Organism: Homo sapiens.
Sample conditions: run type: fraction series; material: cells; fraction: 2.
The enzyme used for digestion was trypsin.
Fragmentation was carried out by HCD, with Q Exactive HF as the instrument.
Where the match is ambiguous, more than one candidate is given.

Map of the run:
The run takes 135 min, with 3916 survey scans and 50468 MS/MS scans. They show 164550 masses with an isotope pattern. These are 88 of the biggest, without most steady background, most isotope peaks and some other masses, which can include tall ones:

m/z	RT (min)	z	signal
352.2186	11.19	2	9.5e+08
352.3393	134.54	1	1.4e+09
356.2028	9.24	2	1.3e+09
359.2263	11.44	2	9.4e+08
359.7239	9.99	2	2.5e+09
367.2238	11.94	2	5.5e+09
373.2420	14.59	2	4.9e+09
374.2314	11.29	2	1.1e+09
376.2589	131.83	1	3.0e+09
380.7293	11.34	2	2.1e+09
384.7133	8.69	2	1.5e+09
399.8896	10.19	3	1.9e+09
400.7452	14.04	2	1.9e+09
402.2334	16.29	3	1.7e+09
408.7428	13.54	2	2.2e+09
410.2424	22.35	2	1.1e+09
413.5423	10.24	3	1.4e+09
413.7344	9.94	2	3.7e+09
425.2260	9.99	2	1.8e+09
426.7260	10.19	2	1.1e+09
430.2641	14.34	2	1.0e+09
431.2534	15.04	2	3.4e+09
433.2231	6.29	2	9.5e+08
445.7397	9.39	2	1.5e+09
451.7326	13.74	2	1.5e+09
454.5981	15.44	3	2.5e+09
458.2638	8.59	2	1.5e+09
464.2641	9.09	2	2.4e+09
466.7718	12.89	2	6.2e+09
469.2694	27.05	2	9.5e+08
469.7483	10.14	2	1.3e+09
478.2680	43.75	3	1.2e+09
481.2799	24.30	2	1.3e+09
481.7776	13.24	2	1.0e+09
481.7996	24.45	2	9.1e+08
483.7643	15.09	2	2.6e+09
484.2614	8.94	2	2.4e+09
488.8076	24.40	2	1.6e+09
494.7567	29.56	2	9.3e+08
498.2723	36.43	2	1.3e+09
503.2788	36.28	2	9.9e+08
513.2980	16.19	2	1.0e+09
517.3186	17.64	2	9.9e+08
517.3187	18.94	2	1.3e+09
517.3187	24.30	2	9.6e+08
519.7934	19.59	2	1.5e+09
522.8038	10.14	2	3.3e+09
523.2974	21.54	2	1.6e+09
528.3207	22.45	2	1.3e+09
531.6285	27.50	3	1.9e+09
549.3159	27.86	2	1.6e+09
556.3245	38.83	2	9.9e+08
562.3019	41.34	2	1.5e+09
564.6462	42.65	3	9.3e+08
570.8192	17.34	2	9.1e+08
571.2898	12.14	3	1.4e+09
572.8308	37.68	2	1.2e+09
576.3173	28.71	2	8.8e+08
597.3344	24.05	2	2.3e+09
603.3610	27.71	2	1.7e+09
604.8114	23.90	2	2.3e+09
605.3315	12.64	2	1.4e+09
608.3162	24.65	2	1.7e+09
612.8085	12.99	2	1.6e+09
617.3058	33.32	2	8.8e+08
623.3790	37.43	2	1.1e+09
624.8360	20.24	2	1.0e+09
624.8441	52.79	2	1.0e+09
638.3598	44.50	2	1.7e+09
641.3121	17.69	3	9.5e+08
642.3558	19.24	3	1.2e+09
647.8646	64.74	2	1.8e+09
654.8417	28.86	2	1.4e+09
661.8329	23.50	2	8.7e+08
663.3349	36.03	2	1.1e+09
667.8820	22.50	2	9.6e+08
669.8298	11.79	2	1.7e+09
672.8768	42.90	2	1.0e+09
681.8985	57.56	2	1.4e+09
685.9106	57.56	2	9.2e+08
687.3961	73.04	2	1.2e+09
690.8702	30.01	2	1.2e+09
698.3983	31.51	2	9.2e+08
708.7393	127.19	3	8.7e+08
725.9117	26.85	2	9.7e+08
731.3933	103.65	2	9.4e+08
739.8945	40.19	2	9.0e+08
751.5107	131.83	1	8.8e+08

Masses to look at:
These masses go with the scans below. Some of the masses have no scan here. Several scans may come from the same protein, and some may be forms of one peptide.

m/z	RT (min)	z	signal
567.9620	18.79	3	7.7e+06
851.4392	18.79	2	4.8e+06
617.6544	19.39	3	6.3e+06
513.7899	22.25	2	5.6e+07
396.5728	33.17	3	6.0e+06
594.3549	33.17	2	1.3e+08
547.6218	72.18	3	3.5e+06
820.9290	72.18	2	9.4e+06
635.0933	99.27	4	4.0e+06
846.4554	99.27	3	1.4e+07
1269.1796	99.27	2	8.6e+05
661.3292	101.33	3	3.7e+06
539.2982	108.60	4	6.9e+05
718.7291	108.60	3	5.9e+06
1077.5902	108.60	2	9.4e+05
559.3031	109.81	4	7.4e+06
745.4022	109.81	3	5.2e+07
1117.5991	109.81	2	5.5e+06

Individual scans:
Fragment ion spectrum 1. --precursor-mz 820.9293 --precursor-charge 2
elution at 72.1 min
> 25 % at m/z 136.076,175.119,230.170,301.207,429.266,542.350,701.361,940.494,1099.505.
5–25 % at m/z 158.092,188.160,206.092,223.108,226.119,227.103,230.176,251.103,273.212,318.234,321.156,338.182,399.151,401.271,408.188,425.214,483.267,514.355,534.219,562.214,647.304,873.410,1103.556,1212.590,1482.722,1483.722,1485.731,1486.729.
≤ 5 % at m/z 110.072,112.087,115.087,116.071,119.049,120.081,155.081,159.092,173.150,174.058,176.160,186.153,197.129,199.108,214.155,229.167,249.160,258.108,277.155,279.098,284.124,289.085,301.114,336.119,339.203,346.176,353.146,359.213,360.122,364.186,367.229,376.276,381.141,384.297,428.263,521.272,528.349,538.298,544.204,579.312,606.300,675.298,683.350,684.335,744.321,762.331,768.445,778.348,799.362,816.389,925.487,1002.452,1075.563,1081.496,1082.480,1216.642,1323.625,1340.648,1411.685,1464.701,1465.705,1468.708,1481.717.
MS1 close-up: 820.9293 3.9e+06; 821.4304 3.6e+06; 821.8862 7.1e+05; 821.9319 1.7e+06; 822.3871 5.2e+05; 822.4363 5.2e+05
Ions assigned: 112.087 (imm(R-17)) | 136.076 (imm(Y)) | 158.092 (y1-17) | 175.119 (y1) | 199.108 (internal PE-28) | 223.108 (internal SY-28) | 227.103 (internal PE) | 230.170 (whole tag) | 249.160 (internal YL-28) | 251.103 (internal SY) | 273.212 (a1) | 277.155 (internal YL) | 279.098 (internal DY) | 284.124 (internal PEG) | 301.207 (b1) | 321.156 (y2-17) | 336.119 (internal GDY) | 338.182 (y2) | 339.203 (internal QIP) | 346.176 (internal YLS-18) | 364.186 (internal YLS) | 399.151 (internal PEGD) | 401.271 (a2) | 408.188 (y3-17) | 425.214 (y3) | 429.266 (b2) | 514.355 (a3) | 521.272 (y4-17) | 538.298 (y4) | 542.350 (b3) | 562.214 (internal PEGDY) | 675.298 (internal PEGDYL) | 683.350 (y5-18) | 684.335 (y5-17) | 701.361 (y5) | 768.445 (b5) | 799.362 (y6-17) | 816.389 (y6) | 873.410 (y7) | 940.494 (b7) | 1002.452 (y8) | 1075.563 (a8) | 1081.496 (y9-18) | 1082.480 (y9-17) | 1099.505 (y9) | 1103.556 (b8) | 1212.590 (y10) | 1216.642 (b9) | 1323.625 (y11-17) | 1340.648 (y11)
Interpretation: (tmt)-AQIPEGDYLSYR (0.99)

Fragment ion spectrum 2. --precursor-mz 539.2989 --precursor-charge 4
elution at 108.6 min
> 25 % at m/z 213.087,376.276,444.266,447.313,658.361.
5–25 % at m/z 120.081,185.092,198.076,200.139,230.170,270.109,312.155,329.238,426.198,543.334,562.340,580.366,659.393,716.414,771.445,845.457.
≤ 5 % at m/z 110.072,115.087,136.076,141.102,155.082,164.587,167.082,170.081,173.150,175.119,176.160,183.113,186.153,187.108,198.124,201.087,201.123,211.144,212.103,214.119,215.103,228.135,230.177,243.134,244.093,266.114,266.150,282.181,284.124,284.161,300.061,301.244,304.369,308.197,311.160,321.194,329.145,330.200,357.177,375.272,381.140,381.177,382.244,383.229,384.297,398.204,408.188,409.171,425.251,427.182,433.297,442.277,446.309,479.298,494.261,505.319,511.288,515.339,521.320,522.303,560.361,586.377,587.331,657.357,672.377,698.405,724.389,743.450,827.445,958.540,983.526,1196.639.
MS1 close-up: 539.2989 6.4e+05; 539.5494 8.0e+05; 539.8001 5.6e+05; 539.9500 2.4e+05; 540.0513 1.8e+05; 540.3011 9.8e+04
Ions assigned: 155.082 (internal GP) | 185.092 (internal PD-28) | 187.108 (internal DV-28) | 200.139 (internal NI-28) | 211.144 (internal IP) | 213.087 (internal PD) | 214.119 (internal VN) | 215.103 (internal DV) | 228.135 (internal NI) | 230.170 (whole tag) | 243.134 (internal IE) | 266.114 (internal EGP-18) | 270.109 (internal GPD) | 284.124 (internal EGP) | 301.244 (a1) | 312.155 (internal PDV) | 321.194 (y4-18(2+)) | 329.145 (internal DVN) | 329.238 (b1) | 330.200 (y4(2+)) | 357.177 (internal NIE) | 376.276 (y1) | 426.198 (internal PDVN) | 444.266 (b2) | 447.313 (y2) | 515.339 (a3) | 543.334 (b3) | 562.340 (y3) | 658.361 (b4) | 659.393 (y4) | 698.405 (y5-18) | 716.414 (y5) | 743.450 (a5) | 771.445 (b5) | 827.445 (y6-18) | 845.457 (y6) | 958.540 (y7) | 983.526 (b7) | 1196.639 (b9)
Interpretation: (tmt)-VDVDIPDVNIEGPDAK(tmt) (0.98)

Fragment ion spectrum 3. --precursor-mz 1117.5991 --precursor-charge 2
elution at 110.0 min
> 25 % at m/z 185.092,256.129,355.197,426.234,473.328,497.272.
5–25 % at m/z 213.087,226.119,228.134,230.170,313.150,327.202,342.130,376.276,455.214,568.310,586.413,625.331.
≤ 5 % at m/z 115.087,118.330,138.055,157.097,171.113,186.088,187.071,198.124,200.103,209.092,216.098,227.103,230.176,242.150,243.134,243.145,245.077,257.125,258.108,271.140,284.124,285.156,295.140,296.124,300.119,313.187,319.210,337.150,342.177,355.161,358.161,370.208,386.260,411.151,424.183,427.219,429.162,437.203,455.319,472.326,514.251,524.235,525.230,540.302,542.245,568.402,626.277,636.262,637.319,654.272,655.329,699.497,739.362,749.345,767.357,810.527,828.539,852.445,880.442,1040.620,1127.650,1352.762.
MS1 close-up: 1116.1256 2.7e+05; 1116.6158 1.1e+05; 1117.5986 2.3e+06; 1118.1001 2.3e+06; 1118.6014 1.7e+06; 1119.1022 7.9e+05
Ions assigned: 157.097 (a2) | 171.113 (internal AV) | 185.092 (b2) | 186.088 (internal GAG) | 187.071 (internal GE) | 198.124 (internal PQ-28) | 200.103 (internal AAG) | 209.092 (internal EP-18) | 213.087 (internal PD) | 216.098 (internal QS) | 226.119 (internal PQ) | 227.103 (internal EP) | 228.134 (a3) | 230.170 (whole tag) | 242.150 (internal AAV) | 243.134 (internal EL) | 245.077 (internal DE) | 256.129 (b3) | 257.125 (internal AGAG) | 258.108 (internal AGE) | 271.140 (internal AAAG) | 284.124 (internal GEP) | 295.140 (internal PQS-18) | 300.119 (internal SPD) | 313.150 (internal PQS) | 313.187 (internal AAVA) | 327.202 (a4) | 337.150 (internal EPQ-18) | 342.130 (internal PDE) | 355.161 (internal EPQ) | 355.197 (b4) | 358.161 (internal DEL) | 376.276 (y1) | 426.234 (b5) | 429.162 (internal SPDE) | 455.214 (internal PDEL) | 455.319 (y2-18) | 473.328 (y2) | 497.272 (b6) | 525.230 (internal PQSPD) | 568.310 (b7) | 568.402 (y3-18) | 586.413 (y3) | 625.331 (b8) | 654.272 (internal PQSPDE) | 699.497 (y4) | 810.527 (y5-18) | 828.539 (y5) | 1040.620 (y7) | 1127.650 (y8) | 1352.762 (y10)
Interpretation: (ac)-AAAVAAAGAGEPQSPDELLPK(tmt) (0.99)

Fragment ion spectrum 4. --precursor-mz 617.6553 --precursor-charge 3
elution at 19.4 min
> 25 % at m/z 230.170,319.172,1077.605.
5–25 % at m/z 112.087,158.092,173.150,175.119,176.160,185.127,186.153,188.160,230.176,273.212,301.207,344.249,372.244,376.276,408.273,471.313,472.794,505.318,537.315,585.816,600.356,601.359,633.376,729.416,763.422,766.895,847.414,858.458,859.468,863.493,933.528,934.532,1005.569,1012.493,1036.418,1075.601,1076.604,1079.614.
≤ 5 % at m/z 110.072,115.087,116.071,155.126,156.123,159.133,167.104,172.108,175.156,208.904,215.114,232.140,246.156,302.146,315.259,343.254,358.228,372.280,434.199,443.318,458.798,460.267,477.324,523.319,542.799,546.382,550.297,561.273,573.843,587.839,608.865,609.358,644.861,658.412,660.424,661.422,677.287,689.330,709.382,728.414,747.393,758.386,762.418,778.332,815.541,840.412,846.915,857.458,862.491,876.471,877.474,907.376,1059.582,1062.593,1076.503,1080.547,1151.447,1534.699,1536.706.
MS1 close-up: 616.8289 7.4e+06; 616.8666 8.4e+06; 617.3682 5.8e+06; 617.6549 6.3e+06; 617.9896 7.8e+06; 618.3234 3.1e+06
Ions assigned: 112.087 (imm(R-17)) | 158.092 (y1-17) | 175.119 (y1) | 215.114 (y2-17) | 230.170 (whole tag) | 232.140 (y2) | 302.146 (y3-17) | 315.259 (a1) | 319.172 (y3) | 343.254 (b1) | 408.273 (b3(2+)) | 434.199 (y4) | 472.794 (b4(2+)) | 537.315 (b5(2+)) | 587.839 (b6(2+)) | 644.861 (b7(2+)) | 677.287 (y6) | 709.382 (b8(2+)) | 758.386 (b9-17(2+)) | 766.895 (b9(2+)) | 778.332 (y7) | 815.541 (b3) | 907.376 (y8) | 1036.418 (y9) | 1151.447 (y10)
Interpretation: (tmt)-LK(tmt)DEETNEDSGR (0.99)
Looks chimeric with: (tmt)-AAVEQEK(tmt) (2+, m/z 616.87): 372.244 (b2) | 376.276 (y1) | 471.313 (b3) | 505.318 (y2) | 600.356 (b4) | 633.376 (y3) | 728.414 (b5) | 762.418 (y4) | 857.458 (b6)

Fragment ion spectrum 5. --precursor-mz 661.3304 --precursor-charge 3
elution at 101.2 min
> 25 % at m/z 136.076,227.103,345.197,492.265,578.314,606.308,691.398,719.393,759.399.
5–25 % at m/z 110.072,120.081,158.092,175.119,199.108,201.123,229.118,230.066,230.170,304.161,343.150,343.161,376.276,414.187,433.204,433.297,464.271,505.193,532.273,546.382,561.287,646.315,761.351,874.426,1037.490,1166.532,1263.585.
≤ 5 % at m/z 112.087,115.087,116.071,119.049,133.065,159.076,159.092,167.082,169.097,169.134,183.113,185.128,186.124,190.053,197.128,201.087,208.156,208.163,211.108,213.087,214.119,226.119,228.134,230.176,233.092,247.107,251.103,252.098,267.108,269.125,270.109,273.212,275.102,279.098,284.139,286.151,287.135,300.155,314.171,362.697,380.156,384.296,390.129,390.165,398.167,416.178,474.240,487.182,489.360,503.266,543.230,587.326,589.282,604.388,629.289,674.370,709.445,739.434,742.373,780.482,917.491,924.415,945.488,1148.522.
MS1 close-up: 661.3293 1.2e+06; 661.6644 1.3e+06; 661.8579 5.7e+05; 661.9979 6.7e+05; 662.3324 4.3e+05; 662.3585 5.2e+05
Ions assigned: 112.087 (imm(R-17)) | 120.081 (imm(F)) | 136.076 (imm(Y)) | 158.092 (y1-17) | 175.119 (y1) | 186.124 (internal NV-28) | 199.108 (internal PE-28) | 201.123 (internal DL-28) | 214.119 (internal NV) | 227.103 (internal PE) | 228.134 (internal NL) | 229.118 (internal DL) | 230.170 (whole tag) | 251.103 (internal YD-28) | 279.098 (internal YD) | 286.151 (y2-18) | 287.135 (y2-17) | 304.161 (y2) | 343.161 (internal DLN) | 345.197 (b1) | 390.165 (internal PEY) | 416.178 (y3-17) | 433.204 (y3) | 464.271 (a2) | 492.265 (b2) | 505.193 (internal PEYD) | 532.273 (y4) | 578.314 (a3) | 589.282 (b3-17) | 606.308 (b3) | 629.289 (y5-17) | 646.315 (y5) | 691.398 (a4) | 719.393 (b4) | 742.373 (y6-17) | 759.399 (y6) | 874.426 (y7) | 917.491 (a6) | 945.488 (b6) | 1037.490 (y8) | 1148.522 (y9-18) | 1166.532 (y9) | 1263.585 (y10)
Interpretation: (tmt)-DFNLPEYDLNVEER (0.99)

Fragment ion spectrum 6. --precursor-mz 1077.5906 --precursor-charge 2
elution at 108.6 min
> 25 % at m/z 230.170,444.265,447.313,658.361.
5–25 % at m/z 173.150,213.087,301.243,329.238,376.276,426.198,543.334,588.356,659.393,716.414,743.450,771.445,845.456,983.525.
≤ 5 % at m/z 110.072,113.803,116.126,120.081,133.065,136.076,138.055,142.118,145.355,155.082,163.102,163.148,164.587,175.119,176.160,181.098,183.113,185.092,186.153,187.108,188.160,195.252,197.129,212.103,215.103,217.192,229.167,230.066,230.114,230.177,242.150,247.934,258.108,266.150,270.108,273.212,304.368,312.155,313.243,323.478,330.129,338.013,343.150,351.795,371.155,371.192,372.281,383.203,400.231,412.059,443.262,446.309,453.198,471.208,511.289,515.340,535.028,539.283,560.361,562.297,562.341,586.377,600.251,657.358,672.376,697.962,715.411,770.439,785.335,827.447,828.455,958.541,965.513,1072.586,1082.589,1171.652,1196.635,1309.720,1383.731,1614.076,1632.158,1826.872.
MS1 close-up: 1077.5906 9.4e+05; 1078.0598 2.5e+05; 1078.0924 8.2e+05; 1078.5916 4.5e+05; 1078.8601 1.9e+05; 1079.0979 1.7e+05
The same neutral mass as scan 2, at another charge and at about the same time. Recurring here: that scan's b9, y1, y2, y3, y4, y5, y6 and y7.
Ions assigned: 155.082 (internal GP) | 185.092 (internal PD-28) | 187.108 (internal DV-28) | 213.087 (internal PD) | 215.103 (internal DV) | 230.170 (whole tag) | 270.108 (internal GPD) | 301.243 (a1) | 312.155 (internal PDV) | 329.238 (b1) | 330.129 (internal DVD) | 376.276 (y1) | 426.198 (internal PDVN) | 444.265 (b2) | 447.313 (y2) | 515.340 (a3) | 539.283 (internal PDVNI) | 543.334 (b3) | 562.341 (y3) | 658.361 (b4) | 659.393 (y4) | 716.414 (y5) | 743.450 (a5) | 771.445 (b5) | 827.447 (y6-18) | 845.456 (y6) | 958.541 (y7) | 965.513 (b7-18) | 983.525 (b7) | 1072.586 (y8) | 1082.589 (b8) | 1171.652 (y9) | 1196.635 (b9) | 1309.720 (b10) | 1383.731 (y11)
Interpretation: (tmt)-VDVDIPDVNIEGPDAK(tmt) (0.99)

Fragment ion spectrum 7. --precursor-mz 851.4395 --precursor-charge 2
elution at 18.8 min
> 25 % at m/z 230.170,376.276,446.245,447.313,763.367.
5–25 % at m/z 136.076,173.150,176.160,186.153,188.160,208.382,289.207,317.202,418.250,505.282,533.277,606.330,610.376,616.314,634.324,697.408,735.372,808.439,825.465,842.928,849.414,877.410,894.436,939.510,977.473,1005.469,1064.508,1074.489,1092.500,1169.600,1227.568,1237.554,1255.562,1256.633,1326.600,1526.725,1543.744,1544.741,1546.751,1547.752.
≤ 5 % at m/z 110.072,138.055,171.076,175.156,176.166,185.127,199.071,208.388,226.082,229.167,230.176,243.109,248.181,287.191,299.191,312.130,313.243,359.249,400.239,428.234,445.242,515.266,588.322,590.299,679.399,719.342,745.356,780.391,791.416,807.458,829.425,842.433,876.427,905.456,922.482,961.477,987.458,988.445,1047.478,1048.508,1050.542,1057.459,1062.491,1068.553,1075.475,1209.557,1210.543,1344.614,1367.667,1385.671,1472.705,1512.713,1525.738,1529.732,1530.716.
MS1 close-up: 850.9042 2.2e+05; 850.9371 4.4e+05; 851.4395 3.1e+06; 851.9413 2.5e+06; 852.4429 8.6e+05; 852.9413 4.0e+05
Ions assigned: 136.076 (imm(Y)) | 230.170 (whole tag) | 243.109 (internal NQ) | 289.207 (a1) | 317.202 (b1) | 359.249 (y1-17) | 376.276 (y1) | 418.250 (a2) | 428.234 (b2-18) | 446.245 (b2) | 447.313 (y2) | 505.282 (a3) | 515.266 (b3-18) | 533.277 (b3) | 606.330 (a4) | 610.376 (y3) | 616.314 (b4-18) | 634.324 (b4) | 679.399 (y4-18) | 697.408 (y4) | 735.372 (a5) | 745.356 (b5-18) | 763.367 (b5) | 807.458 (y5-18) | 808.439 (y5-17) | 825.465 (y5) | 842.433 (precursor-18(2+)) | 842.928 (precursor-17(2+)) | 849.414 (a6) | 877.410 (b6) | 922.482 (y6-17) | 939.510 (y6) | 977.473 (a7) | 987.458 (b7-18) | 988.445 (b7-17) | 1005.469 (b7) | 1050.542 (y7-18) | 1064.508 (a8) | 1068.553 (y7) | 1074.489 (b8-18) | 1075.475 (b8-17) | 1092.500 (b8) | 1169.600 (y8) | 1227.568 (a9) | 1237.554 (b9-18) | 1255.562 (b9) | 1256.633 (y9) | 1326.600 (b10) | 1367.667 (y10-18) | 1385.671 (y10)
Interpretation: (tmt)-SESTENQSYAK(tmt) (0.99)

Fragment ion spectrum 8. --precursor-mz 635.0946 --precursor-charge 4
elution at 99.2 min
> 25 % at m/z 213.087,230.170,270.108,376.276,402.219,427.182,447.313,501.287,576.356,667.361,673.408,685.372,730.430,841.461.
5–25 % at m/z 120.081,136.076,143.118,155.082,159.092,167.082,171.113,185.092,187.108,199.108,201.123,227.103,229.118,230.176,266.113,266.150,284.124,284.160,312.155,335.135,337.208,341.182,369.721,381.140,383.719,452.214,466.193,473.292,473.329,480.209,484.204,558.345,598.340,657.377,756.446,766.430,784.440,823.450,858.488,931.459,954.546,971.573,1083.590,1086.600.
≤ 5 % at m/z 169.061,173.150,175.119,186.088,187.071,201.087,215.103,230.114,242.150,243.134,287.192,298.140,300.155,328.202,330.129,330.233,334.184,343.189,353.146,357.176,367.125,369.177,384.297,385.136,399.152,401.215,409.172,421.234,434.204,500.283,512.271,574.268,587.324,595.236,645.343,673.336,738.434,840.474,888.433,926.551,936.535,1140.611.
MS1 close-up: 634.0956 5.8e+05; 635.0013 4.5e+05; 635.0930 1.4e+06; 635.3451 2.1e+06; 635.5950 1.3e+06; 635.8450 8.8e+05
Ions assigned: 143.118 (internal GL-28) | 155.082 (internal GP) | 167.082 (internal PS-18) | 169.061 (internal EG-18) | 171.113 (internal GL) | 185.092 (internal PS) | 186.088 (internal QG) | 187.071 (internal EG) | 187.108 (internal SV) | 199.108 (internal PE-28) | 201.087 (internal EA) | 201.123 (internal DL-28) | 213.087 (internal PD) | 215.103 (internal DV) | 227.103 (internal PE) | 229.118 (internal DL) | 230.170 (whole tag) | 242.150 (internal LQ) | 243.134 (internal LE) | 266.113 (internal EGP-18) | 266.150 (internal VPS-18) | 270.108 (internal GPD) | 284.124 (internal EGP) | 284.160 (internal VPS) | 287.192 (b1) | 298.140 (internal PEA) | 300.155 (internal GLE) | 312.155 (internal DVP) | 328.202 (y4-18(2+)) | 330.129 (internal DVD) | 337.208 (y4(2+)) | 341.182 (internal PSVG) | 357.176 (internal DLQ) | 369.177 (internal GPDV) | 376.276 (y1) | 399.152 (internal EGPD) | 402.219 (b2) | 421.234 (y6-17(2+)) | 427.182 (internal PDVD) | 447.313 (y2) | 473.292 (a3) | 501.287 (b3) | 558.345 (y3-18) | 576.356 (y3) | 598.340 (b4) | 657.377 (a5) | 667.361 (b5-18) | 673.408 (y4) | 685.372 (b5) | 730.430 (y5) | 756.446 (a6) | 766.430 (b6-18) | 784.440 (b6) | 823.450 (b7-18) | 840.474 (y6-18) | 841.461 (b7) | 858.488 (y6) | 926.551 (a8) | 936.535 (b8-18) | 954.546 (b8) | 971.573 (y7) | 1083.590 (b9) | 1086.600 (y8) | 1140.611 (b10)
Interpretation: (tmt)-GDVPSVGLEGPDVDLQGPEAK(tmt) (0.99)

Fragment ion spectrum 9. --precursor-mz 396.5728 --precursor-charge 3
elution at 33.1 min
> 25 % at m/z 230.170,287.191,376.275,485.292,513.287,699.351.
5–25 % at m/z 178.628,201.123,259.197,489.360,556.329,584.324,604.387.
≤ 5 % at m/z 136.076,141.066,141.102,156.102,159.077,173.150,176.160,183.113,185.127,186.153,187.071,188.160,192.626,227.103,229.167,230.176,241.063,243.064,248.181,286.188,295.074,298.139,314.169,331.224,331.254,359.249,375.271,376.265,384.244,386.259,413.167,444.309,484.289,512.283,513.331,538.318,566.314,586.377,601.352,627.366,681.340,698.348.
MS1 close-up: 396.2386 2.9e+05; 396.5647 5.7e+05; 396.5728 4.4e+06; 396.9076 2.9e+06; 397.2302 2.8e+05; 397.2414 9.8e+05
Ions assigned: 159.077 (internal AD-28) | 187.071 (internal AD) | 227.103 (internal PE) | 230.170 (whole tag) | 259.197 (a1) | 287.191 (b1) | 298.139 (internal PEA) | 359.249 (y1-17) | 376.275 (y1) | 384.244 (b2) | 413.167 (internal PEAD) | 485.292 (a3) | 489.360 (y2) | 513.287 (b3) | 556.329 (a4) | 566.314 (b4-18) | 584.324 (b4) | 586.377 (y3-18) | 604.387 (y3) | 681.340 (b5-18) | 699.351 (b5)
Interpretation: (tmt)-GPEADIK(tmt) (0.99)

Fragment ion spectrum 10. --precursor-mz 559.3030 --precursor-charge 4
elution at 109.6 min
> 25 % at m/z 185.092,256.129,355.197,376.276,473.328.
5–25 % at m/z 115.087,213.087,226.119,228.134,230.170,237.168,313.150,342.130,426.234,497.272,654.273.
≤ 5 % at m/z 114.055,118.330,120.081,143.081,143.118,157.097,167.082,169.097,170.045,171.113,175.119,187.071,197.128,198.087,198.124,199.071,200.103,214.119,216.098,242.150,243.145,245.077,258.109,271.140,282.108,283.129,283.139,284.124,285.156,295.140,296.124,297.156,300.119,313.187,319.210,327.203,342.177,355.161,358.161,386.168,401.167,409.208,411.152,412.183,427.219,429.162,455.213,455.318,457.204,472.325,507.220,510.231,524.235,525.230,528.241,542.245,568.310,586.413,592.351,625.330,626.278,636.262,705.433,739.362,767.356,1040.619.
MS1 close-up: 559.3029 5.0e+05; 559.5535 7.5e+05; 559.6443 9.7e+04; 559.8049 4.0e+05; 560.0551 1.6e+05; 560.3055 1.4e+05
The same neutral mass as scan 3, at another charge and at about the same time. Recurring here: scan 3's b5, b6, b7, b8, y1, y2, y3 and y7.
Ions assigned: 114.055 (b1) | 115.087 (internal AA-28) | 143.081 (internal AA) | 143.118 (internal AV-28) | 157.097 (a2) | 167.082 (b2-18) | 171.113 (internal AV) | 185.092 (b2) | 187.071 (internal GE) | 198.087 (internal QS-18) | 198.124 (internal PQ-28) | 200.103 (internal AAG) | 213.087 (internal PD) | 214.119 (internal AAA) | 216.098 (internal QS) | 226.119 (internal PQ) | 228.134 (a3) | 230.170 (whole tag) | 237.168 (y2(2+)) | 242.150 (internal AAV) | 245.077 (internal DE) | 256.129 (b3) | 258.109 (internal AGE) | 271.140 (internal AAAG) | 282.108 (internal SPD-18) | 284.124 (internal GEP) | 295.140 (internal PQS-18) | 300.119 (internal SPD) | 313.150 (internal PQS) | 313.187 (internal AAVA) | 327.203 (a4) | 342.130 (internal PDE) | 355.161 (internal EPQ) | 355.197 (b4) | 358.161 (internal DEL) | 376.276 (y1) | 412.183 (internal GEPQ) | 426.234 (b5) | 429.162 (internal SPDE) | 455.213 (internal PDEL) | 455.318 (y2-18) | 473.328 (y2) | 497.272 (b6) | 525.230 (internal PQSPD) | 568.310 (b7) | 586.413 (y3) | 625.330 (b8) | 654.273 (internal PQSPDE) | 1040.619 (y7)
Interpretation: (ac)-AAAVAAAGAGEPQSPDELLPK(tmt) (0.99)

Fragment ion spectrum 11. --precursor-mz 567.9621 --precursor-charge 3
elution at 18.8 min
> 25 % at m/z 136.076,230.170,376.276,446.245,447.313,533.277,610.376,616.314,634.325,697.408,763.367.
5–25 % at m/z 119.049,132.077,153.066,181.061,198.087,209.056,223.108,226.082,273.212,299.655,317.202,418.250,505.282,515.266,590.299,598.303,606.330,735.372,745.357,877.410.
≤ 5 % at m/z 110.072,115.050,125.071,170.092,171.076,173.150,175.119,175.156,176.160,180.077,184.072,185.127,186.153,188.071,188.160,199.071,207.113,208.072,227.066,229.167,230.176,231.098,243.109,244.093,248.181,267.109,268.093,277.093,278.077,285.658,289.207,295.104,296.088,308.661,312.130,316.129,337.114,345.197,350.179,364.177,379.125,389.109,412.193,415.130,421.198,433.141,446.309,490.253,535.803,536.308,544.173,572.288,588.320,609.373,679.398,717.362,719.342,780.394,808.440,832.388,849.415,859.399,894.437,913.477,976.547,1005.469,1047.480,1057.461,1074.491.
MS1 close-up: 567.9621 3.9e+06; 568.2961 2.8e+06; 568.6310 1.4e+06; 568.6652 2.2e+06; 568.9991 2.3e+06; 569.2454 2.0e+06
Same neutral mass as scan 7, in a different charge state and at about the same time. Shared peaks include that scan's b4, b5, b6, b7, y1, y2, y3 and y4.
Ions assigned: 136.076 (imm(Y)) | 226.082 (internal EN-18) | 230.170 (whole tag) | 231.098 (internal TE) | 243.109 (internal NQ) | 244.093 (internal EN) | 289.207 (a1) | 317.202 (b1) | 376.276 (y1) | 418.250 (a2) | 446.245 (b2) | 447.313 (y2) | 505.282 (a3) | 515.266 (b3-18) | 533.277 (b3) | 606.330 (a4) | 610.376 (y3) | 616.314 (b4-18) | 634.325 (b4) | 679.398 (y4-18) | 697.408 (y4) | 735.372 (a5) | 745.357 (b5-18) | 763.367 (b5) | 808.440 (y5-17) | 849.415 (a6) | 859.399 (b6-18) | 877.410 (b6) | 1005.469 (b7) | 1074.491 (b8-18)
Interpretation: (tmt)-SESTENQSYAK(tmt) (0.99)

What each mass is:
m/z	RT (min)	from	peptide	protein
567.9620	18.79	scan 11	(tmt)-SESTENQSYAK(tmt)	ERBIN
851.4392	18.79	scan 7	(tmt)-SESTENQSYAK(tmt)	ERBIN
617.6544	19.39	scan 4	(tmt)-LK(tmt)DEETNEDSGR	ERBIN
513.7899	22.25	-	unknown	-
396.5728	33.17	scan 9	(tmt)-GPEADIK(tmt)	AHNAK
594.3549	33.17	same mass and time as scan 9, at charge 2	(tmt)-GPEADIK(tmt)	AHNAK
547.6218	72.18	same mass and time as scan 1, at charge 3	(tmt)-AQIPEGDYLSYR	ERBIN
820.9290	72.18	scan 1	(tmt)-AQIPEGDYLSYR	ERBIN
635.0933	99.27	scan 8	(tmt)-GDVPSVGLEGPDVDLQGPEAK(tmt)	AHNAK
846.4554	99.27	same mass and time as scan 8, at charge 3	(tmt)-GDVPSVGLEGPDVDLQGPEAK(tmt)	AHNAK
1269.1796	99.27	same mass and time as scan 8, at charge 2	(tmt)-GDVPSVGLEGPDVDLQGPEAK(tmt)	AHNAK
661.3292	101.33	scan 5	(tmt)-DFNLPEYDLNVEER	ERBIN
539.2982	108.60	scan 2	(tmt)-VDVDIPDVNIEGPDAK(tmt)	AHNAK
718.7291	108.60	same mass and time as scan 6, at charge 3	(tmt)-VDVDIPDVNIEGPDAK(tmt)	AHNAK
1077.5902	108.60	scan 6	(tmt)-VDVDIPDVNIEGPDAK(tmt)	AHNAK
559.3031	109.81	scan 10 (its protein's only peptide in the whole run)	(ac)-AAAVAAAGAGEPQSPDELLPK(tmt)	TOMM22 (rests on one peptide)
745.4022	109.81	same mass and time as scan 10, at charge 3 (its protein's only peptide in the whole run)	(ac)-AAAVAAAGAGEPQSPDELLPK(tmt)	TOMM22 (rests on one peptide)
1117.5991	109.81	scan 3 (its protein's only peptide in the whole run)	(ac)-AAAVAAAGAGEPQSPDELLPK(tmt)	TOMM22 (rests on one peptide)

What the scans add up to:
- Scans 1, 4, 5, 7 and 11: 4 peptides of Erbin (ERBIN, Q96RT1). These scans cover residues 505-516, 727-740, 1013-1023 and 1097-1108 of its 1412 residues.
- Scans 2, 6, 8 and 9: 3 peptides of Neuroblast differentiation-associated protein AHNAK (AHNAK, Q09666). These scans cover residues 4752-4758, 4816-4831 and 5210-5230 of its 5890 residues.